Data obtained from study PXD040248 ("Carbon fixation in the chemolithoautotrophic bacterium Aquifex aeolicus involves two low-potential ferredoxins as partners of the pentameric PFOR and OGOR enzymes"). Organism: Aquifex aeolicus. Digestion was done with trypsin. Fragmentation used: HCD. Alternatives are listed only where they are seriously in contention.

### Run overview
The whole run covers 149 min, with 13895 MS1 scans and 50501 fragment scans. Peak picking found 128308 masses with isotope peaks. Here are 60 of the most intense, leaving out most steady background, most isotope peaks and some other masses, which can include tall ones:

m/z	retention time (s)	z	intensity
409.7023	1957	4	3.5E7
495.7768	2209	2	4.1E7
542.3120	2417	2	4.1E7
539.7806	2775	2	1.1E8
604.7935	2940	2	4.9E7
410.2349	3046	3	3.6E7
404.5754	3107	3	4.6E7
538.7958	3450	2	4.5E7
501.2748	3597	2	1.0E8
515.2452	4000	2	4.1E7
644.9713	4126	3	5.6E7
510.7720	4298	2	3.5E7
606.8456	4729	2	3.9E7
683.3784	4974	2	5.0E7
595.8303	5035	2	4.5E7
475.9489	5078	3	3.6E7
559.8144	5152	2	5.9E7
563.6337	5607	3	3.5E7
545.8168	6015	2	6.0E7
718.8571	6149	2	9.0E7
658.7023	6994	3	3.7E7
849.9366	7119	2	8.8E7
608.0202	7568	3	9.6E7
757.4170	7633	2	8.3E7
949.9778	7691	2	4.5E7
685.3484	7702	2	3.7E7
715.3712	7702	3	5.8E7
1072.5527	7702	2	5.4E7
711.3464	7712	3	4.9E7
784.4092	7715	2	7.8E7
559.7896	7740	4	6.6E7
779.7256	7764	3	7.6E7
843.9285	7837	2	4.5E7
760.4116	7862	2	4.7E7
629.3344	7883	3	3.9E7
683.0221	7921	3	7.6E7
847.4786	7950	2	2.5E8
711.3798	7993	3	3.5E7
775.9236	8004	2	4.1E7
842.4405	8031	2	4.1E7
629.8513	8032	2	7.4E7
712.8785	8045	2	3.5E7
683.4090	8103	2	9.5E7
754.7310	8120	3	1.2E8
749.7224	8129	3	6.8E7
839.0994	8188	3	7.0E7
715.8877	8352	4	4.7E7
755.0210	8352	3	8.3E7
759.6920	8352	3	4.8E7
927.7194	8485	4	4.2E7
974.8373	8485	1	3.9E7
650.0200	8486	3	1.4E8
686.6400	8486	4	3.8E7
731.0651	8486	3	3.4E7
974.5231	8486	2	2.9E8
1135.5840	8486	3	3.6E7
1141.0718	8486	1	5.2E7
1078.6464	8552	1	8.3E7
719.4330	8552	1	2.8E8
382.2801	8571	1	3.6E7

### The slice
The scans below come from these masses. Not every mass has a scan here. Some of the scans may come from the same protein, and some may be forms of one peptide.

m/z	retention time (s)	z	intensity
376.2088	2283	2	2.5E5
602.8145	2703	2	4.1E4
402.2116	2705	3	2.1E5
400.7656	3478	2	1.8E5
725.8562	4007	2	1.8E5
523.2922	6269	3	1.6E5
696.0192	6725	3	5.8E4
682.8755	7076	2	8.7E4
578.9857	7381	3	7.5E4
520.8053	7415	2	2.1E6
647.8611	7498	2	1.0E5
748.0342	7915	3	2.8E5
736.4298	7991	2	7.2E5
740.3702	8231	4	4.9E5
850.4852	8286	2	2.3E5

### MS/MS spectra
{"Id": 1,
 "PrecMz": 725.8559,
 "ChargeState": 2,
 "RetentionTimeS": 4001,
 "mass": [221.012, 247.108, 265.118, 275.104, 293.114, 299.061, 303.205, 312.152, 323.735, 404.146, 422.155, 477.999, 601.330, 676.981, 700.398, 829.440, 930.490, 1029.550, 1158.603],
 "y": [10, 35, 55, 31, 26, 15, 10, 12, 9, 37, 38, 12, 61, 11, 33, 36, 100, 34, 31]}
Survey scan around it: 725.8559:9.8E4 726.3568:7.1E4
Leading candidate: EYEVTEVGAQTPK
Estimated confidence: very strong
Peak identities: 265.118 is a2, 275.104 is b2-H2O, 293.114 is b2, 404.146 is b3-H2O, 422.155 is b3, 601.330 is y6, 700.398 is y7, 829.440 is y8, 930.490 is y9, 1029.550 is y10, 1158.603 is y11

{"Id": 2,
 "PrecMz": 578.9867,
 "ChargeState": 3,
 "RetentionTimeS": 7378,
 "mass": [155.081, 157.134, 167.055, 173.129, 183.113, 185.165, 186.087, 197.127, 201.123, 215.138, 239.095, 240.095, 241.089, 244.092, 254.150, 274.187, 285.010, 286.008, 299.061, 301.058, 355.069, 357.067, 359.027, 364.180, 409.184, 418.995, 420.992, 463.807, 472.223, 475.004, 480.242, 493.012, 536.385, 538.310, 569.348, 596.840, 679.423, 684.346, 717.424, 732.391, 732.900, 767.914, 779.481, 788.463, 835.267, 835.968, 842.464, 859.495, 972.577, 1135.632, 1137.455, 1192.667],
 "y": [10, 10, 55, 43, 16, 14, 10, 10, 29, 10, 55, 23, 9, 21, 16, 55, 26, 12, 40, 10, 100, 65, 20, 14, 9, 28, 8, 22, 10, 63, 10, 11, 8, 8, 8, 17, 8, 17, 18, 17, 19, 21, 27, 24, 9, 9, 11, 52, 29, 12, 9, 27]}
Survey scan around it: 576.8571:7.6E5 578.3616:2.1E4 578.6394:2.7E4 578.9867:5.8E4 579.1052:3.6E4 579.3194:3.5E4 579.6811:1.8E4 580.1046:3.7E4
Leading candidate: LSAGDVGYIAASIKDVR
Estimated confidence: very strong
Peak identities: 173.129 is a2, 183.113 is b2-H2O, 201.123 is b2, 244.092 is internal AGD, 254.150 is b3-H2O, 274.187 is y2, 596.840 is y11^2, 717.424 is y6, 732.391 is y14^2, 767.914 is y15^2, 788.463 is y7, 842.464 is y8-NH3, 859.495 is y8, 972.577 is y9, 1135.632 is y10, 1192.667 is y11

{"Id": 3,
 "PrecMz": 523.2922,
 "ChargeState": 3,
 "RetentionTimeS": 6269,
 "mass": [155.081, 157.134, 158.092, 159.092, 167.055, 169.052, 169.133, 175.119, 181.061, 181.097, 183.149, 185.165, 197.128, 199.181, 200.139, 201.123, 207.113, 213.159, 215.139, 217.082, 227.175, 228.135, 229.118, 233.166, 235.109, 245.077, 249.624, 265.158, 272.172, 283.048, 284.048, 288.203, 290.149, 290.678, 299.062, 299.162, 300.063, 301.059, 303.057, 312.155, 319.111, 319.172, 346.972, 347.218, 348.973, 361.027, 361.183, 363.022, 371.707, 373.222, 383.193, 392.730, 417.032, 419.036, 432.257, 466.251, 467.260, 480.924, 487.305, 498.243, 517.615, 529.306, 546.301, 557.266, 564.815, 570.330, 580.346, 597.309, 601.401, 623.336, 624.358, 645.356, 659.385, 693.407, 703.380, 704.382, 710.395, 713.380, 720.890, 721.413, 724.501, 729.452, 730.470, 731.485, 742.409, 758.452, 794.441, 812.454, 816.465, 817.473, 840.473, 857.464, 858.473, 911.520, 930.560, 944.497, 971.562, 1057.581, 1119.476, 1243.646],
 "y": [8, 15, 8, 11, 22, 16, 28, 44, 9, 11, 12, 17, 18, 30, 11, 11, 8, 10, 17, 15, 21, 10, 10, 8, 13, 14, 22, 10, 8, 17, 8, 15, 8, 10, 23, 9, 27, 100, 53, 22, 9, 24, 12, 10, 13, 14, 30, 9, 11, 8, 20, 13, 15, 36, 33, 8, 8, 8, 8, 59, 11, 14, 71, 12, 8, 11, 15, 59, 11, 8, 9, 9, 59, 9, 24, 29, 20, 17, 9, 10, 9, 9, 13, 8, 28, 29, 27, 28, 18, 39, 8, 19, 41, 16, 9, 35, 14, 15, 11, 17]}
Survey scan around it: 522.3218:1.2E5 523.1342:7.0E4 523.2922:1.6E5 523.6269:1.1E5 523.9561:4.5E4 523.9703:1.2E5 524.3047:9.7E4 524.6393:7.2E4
Leading candidate: KPVDALSFIVHADR
Estimated confidence: very strong
Peak identities: 158.092 is y1-NH3, 175.119 is y1, 181.097 is y3^2, 249.624 is y4^2, 290.149 is y2, 299.162 is y5^2, 312.155 is internal PVD, 361.183 is y3, 383.193 is internal PVDA, 498.243 is y4, 517.615 is precursor-NH3^3, 564.815 is y10^2, 597.309 is y5, 710.395 is y6, 840.473 is b8-H2O, 857.464 is y7, 858.473 is b8, 944.497 is y8, 971.562 is b9, 1057.581 is y9, 1243.646 is y11
Further peaks fit a co-eluting peptide: ELGKDGIVVINLSGR, 3+, precursor 523.97. Ions: 319.172 is y3, 432.257 is y4, 546.301 is y5, 659.385 is y6, 713.380 is b7, 758.452 is y7, 812.454 is b8, 911.520 is b9

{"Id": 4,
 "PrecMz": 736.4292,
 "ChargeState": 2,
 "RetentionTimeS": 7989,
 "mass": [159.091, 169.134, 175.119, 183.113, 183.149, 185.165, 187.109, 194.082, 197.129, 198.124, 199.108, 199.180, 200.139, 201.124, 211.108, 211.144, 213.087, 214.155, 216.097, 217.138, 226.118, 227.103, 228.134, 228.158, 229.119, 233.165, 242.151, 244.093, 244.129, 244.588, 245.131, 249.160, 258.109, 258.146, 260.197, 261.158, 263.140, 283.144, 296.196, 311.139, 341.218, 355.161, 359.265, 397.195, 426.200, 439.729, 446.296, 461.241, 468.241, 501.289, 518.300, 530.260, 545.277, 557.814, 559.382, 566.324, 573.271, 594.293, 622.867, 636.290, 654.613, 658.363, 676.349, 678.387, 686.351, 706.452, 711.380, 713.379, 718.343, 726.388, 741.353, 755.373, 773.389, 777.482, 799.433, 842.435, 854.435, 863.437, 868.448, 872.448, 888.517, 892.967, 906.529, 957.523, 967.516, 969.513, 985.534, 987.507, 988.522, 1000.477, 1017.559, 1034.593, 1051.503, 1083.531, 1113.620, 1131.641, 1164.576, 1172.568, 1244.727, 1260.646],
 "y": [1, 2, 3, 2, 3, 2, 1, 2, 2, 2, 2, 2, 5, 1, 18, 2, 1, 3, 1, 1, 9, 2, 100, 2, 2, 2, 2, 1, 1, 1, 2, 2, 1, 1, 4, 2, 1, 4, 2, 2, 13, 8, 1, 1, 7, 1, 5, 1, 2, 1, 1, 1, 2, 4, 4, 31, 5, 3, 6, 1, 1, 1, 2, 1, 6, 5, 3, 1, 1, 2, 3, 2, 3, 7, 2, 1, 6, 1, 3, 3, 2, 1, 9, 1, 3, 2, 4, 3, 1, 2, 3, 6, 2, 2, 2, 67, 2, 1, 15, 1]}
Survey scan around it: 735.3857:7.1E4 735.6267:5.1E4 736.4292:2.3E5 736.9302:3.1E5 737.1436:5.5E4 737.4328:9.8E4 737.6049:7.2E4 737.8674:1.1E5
Leading candidate: VQLPQEAFLSVLK
Estimated confidence: very strong
Peak identities: 183.113 is internal LS-H2O, 183.149 is internal LP-CO, 187.109 is internal SV, 198.124 is internal PQ-CO, 200.139 is a2, 201.124 is internal LS, 211.108 is b2-NH3, 211.144 is internal LP, 214.155 is internal QL-CO, 226.118 is internal PQ, 228.134 is b2, 233.165 is internal FL-CO, 242.151 is internal QL, 258.109 is internal QE, 260.197 is y2, 261.158 is internal FL, 341.218 is b3, 355.161 is internal PQE, 359.265 is y3, 426.200 is internal PQEA, 446.296 is y4, 461.241 is internal EAFL, 557.814 is y10-NH3^2, 559.382 is y5, 566.324 is b5, 622.867 is y11^2, 678.387 is y12-NH3^2, 686.351 is internal PQEAFL, 706.452 is y6, 777.482 is y7, 888.517 is y8-H2O, 906.529 is y8, 1017.559 is y9-NH3, 1034.593 is y9, 1113.620 is y10-H2O, 1131.641 is y10, 1244.727 is y11

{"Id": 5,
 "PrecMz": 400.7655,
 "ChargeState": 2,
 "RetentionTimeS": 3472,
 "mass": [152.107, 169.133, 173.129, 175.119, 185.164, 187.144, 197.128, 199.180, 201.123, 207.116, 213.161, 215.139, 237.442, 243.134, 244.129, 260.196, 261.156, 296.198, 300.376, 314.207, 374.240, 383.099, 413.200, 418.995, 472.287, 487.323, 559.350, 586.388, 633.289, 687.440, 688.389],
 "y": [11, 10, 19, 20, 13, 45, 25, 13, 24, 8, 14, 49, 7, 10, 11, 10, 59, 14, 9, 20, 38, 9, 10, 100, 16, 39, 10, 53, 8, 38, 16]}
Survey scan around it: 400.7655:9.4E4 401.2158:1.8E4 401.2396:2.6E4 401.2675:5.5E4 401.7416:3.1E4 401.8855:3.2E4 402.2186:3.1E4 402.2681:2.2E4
Leading candidate: LTVLINK
Estimated confidence: very strong
Peak identities: 173.129 is internal TV-CO, 185.164 is internal VL-CO, 187.144 is a2, 197.128 is b2-H2O, 201.123 is internal TV, 213.161 is internal VL, 215.139 is b2, 244.129 is y2-NH3, 261.156 is y2, 296.198 is b3-H2O, 314.207 is b3, 374.240 is y3, 487.323 is y4, 586.388 is y5, 687.440 is y6

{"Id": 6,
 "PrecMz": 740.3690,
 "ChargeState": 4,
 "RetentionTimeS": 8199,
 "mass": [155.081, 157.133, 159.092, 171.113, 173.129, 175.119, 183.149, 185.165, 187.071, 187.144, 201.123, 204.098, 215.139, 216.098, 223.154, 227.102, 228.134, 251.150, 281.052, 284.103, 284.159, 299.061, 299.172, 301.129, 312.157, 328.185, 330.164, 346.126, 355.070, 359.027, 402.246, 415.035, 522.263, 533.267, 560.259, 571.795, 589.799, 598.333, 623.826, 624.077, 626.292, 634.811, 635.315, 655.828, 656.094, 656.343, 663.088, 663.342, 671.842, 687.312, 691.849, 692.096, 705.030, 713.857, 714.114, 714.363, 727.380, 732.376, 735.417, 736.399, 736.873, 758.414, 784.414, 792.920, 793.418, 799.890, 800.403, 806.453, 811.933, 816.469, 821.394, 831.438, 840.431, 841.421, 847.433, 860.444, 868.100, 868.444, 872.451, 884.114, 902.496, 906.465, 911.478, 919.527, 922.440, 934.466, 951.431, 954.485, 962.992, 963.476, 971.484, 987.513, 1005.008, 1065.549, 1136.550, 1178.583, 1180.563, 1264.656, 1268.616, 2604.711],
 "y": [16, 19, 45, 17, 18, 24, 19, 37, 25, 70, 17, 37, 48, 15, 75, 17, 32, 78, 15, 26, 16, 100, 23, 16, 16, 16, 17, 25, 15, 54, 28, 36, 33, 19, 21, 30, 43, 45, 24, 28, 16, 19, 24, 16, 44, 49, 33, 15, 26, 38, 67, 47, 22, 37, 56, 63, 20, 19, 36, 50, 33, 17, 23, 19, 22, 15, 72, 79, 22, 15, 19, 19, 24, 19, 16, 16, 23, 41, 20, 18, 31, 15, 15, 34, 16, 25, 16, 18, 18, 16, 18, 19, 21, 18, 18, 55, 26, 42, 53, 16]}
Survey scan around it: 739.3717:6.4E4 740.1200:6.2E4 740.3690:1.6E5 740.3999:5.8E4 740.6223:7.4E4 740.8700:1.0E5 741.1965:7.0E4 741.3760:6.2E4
Leading candidate: unassigned

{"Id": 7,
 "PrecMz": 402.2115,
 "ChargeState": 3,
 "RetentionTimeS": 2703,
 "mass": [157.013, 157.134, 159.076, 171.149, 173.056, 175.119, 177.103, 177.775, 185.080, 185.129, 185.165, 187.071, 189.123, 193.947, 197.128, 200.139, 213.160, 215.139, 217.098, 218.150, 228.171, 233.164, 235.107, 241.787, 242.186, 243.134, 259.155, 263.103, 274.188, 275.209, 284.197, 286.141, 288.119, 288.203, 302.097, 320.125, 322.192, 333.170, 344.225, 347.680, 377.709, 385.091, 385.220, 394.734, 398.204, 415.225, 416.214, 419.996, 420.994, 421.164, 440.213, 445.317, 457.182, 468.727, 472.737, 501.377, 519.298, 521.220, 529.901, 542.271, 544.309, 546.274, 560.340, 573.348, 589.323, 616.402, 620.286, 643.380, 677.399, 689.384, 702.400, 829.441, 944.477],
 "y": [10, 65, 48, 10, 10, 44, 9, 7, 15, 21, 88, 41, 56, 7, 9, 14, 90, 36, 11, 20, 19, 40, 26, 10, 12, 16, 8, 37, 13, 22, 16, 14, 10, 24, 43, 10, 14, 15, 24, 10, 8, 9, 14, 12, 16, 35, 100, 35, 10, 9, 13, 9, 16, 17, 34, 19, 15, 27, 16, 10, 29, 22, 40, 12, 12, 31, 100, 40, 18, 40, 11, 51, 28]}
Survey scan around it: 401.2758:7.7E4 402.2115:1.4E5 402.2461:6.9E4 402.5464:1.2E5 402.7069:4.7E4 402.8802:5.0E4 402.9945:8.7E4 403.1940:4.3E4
Leading candidate: IFDGEVKPGDK
Estimated confidence: very strong
Peak identities: 233.164 is a2, 286.141 is internal GEV, 302.097 is internal DGE, 320.125 is internal FDG, 322.192 is y6^2, 377.709 is y7-H2O^2, 398.204 is y4-H2O, 415.225 is y8^2, 416.214 is y4, 472.737 is y9^2, 544.309 is y5, 546.274 is y10^2, 643.380 is y6, 829.441 is y8, 944.477 is y9

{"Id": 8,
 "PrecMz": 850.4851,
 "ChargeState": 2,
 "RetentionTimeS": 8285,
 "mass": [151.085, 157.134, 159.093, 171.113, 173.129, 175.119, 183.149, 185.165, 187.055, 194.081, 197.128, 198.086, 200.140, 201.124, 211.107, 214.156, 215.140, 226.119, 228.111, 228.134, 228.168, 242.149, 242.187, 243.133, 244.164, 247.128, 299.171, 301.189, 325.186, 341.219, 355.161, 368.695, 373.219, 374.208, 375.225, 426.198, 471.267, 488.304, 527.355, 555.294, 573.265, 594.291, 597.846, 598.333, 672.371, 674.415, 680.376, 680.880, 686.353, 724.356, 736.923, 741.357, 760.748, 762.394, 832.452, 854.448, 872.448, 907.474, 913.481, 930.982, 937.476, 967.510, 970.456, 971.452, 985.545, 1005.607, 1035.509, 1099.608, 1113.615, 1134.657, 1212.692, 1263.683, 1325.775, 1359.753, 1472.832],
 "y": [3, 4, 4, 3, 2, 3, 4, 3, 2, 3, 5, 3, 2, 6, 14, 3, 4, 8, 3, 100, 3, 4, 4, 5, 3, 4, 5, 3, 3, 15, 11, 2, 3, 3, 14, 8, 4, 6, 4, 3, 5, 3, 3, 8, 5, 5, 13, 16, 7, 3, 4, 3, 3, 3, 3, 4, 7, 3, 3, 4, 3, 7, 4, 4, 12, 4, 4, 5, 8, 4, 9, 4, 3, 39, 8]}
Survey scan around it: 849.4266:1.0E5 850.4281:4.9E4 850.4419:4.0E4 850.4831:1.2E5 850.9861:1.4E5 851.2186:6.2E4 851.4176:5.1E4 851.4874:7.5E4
Compared with scan 4, this peptide measures about 228.11 Da heavier. The peaks in common include that scan's b2 and b3. Shifted by that mass: scan 4's y2 to 488.304 (y4 here), y4 to 674.415 (y6 here), y7 to 1005.607 (y9 here), y8 to 1134.657 (y10 here), y10 to 1359.753 (y12 here).
Leading candidate: VQLPQEAFLSVLKVE
Estimated confidence: very strong
Peak identities: 173.129 is internal LS-CO, 200.140 is a2, 201.124 is internal LS, 211.107 is b2-NH3, 214.156 is internal QL-CO, 226.119 is internal PQ, 228.134 is b2, 242.149 is internal QL, 242.187 is internal LK, 247.128 is y2, 341.219 is b3, 355.161 is internal PQE, 375.225 is y3, 426.198 is internal PQEA, 488.304 is y4, 573.265 is internal PQEAF, 674.415 is y6, 680.376 is y12^2, 680.880 is y12^2 13C, 686.353 is internal PQEAFL, 736.923 is y13^2, 913.481 is b8, 1005.607 is y9, 1113.615 is b10, 1134.657 is y10, 1359.753 is y12, 1472.832 is y13

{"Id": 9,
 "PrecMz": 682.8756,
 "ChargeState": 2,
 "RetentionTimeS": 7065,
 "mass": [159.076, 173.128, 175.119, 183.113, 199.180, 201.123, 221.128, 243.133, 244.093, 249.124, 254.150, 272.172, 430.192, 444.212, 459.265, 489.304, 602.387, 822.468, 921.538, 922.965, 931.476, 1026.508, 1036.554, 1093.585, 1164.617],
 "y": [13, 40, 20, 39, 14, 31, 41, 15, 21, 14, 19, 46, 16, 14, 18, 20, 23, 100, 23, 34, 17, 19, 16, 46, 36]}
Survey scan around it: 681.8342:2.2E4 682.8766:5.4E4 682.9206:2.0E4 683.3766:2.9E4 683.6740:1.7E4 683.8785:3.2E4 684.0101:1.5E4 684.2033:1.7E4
Relative to scan 2, this peptide measures about 370.20 Da lighter. The peaks in common include scan 2's b2. Moved by the same mass: that scan's y8 to 489.304 (y5 here), y9 to 602.387 (y6 here), y11 to 822.468 (y8 here).
Leading candidate: LSAGDVGYIAASIK
Estimated confidence: very strong
Peak identities: 159.076 is internal SA, 173.128 is a2, 183.113 is b2-H2O, 201.123 is b2, 244.093 is internal AGD, 254.150 is b3-H2O, 444.212 is b5, 489.304 is y5, 602.387 is y6, 822.468 is y8, 921.538 is y9, 1036.554 is y10, 1093.585 is y11, 1164.617 is y12

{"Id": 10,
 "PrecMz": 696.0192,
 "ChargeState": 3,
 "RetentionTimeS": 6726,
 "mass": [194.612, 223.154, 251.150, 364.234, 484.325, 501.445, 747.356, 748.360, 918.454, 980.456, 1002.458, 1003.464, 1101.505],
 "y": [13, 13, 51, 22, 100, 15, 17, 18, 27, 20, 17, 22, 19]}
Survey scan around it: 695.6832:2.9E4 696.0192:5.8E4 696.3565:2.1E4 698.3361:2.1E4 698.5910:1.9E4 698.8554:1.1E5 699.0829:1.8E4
Leading candidate: LHLIDTPGHVDFSYEVSR via the M+1 peak
Estimated confidence: strong
Peak identities: 223.154 is a2, 251.150 is b2, 364.234 is b3, 747.356 is y13^2, 1002.458 is y8, 1003.464 is y8 13C

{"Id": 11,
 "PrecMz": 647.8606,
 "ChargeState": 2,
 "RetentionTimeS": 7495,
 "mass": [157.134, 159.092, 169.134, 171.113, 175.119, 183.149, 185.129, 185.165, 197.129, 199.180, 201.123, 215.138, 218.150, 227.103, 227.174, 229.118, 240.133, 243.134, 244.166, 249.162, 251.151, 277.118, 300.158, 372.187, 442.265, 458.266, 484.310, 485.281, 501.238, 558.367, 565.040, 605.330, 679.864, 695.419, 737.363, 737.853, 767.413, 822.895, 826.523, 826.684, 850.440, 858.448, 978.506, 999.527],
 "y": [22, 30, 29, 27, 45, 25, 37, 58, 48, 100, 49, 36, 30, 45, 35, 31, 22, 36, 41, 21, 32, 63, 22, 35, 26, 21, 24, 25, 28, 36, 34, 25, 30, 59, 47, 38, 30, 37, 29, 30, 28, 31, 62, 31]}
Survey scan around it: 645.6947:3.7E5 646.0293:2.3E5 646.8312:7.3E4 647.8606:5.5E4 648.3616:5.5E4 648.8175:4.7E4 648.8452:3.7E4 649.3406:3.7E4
Leading candidate: (-17.03)-QLFEVHIQVAK
Estimated confidence: very strong
Peak identities: 197.129 is a2, 201.123 is y2-NH3, 218.150 is y2, 372.187 is b3, 501.238 is b4, 558.367 is y5, 695.419 is y6, 737.363 is b6, 850.440 is b7, 978.506 is b8

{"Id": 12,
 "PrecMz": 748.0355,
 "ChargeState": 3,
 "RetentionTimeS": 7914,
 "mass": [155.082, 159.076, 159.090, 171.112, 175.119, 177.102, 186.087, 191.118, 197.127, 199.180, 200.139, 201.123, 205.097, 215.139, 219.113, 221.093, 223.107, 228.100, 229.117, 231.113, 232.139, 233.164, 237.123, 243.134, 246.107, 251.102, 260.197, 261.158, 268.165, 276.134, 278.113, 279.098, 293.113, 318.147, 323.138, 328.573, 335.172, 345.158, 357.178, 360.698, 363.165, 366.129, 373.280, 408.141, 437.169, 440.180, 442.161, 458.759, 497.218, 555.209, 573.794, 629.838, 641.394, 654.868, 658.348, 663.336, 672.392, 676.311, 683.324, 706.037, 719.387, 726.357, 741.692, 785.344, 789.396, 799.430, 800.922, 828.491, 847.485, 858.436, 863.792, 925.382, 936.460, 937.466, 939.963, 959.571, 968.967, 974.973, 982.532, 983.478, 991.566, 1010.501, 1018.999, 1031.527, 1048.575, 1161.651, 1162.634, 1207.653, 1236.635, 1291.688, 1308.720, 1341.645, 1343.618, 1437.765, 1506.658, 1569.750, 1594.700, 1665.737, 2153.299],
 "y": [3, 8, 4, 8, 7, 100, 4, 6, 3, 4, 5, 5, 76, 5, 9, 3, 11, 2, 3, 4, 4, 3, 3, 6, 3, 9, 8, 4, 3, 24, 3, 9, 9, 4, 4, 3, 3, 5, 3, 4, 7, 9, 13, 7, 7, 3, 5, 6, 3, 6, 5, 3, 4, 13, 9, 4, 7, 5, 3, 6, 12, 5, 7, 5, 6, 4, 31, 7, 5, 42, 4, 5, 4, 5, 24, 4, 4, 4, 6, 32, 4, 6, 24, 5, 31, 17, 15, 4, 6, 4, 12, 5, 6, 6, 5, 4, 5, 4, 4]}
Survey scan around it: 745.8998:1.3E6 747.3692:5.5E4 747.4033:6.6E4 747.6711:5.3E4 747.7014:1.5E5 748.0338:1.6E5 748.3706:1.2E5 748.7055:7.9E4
Leading candidate: GFASYDYEFIGYRPSDLIK via the M+1 peak
Estimated confidence: very strong
Peak identities: 159.076 is internal AS, 171.112 is internal IG, 177.102 is a2, 191.118 is internal FA-CO, 201.123 is internal DL-CO, 205.097 is b2, 219.113 is internal FA, 221.093 is internal GY, 223.107 is internal SY-CO, 229.117 is internal DL, 233.164 is internal FI-CO, 251.102 is internal SY, 260.197 is y2, 261.158 is internal FI, 276.134 is b3, 279.098 is internal YD, 293.113 is internal YE, 335.172 is a4, 345.158 is b4-H2O, 363.165 is b4, 366.129 is internal SYD, 373.280 is y3, 408.141 is internal DYE, 437.169 is internal ASYD, 440.180 is internal YEF, 442.161 is internal YDY, 555.209 is internal DYEF, 654.868 is y11^2, 672.392 is y6, 719.387 is y12^2, 741.692 is precursor-H2O^3, 785.344 is b13^2, 800.922 is y13^2, 828.491 is y7, 858.436 is y14^2, 939.963 is y15^2, 974.973 is y16-NH3^2, 983.478 is y16^2, 991.566 is y8, 1010.501 is y17-NH3^2, 1018.999 is y17^2, 1048.575 is y9, 1161.651 is y10, 1291.688 is y11-NH3, 1308.720 is y11, 1437.765 is y12

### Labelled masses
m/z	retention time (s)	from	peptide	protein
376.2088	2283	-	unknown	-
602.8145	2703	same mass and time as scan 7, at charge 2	IFDGEVKPGDK	lepA
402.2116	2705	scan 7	IFDGEVKPGDK	lepA
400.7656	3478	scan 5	LTVLINK	lepA
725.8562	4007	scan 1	EYEVTEVGAQTPK	lepA
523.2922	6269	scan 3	KPVDALSFIVHADR	lepA
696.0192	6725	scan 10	LHLIDTPGHVDFSYEVSR via the M+1 peak	lepA
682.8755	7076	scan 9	LSAGDVGYIAASIK	lepA
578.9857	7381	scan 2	LSAGDVGYIAASIKDVR	lepA
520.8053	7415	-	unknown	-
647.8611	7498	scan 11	(-17.03)-QLFEVHIQVAK	lepA
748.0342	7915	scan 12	GFASYDYEFIGYRPSDLIK via the M+1 peak	lepA
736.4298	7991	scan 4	VQLPQEAFLSVLK	lepA
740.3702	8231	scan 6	unknown	-
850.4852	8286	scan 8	VQLPQEAFLSVLKVE	lepA

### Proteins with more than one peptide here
- Scans 1, 2, 3, 4, 5, 7, 8, 9, 10, 11 and 12: 11 peptides of Elongation factor 4 (lepA, O67618). These scans cover residues 75-92, 214-224, 233-245, 252-268, 469-508, 527-537 and 586-600 of its 600 residues.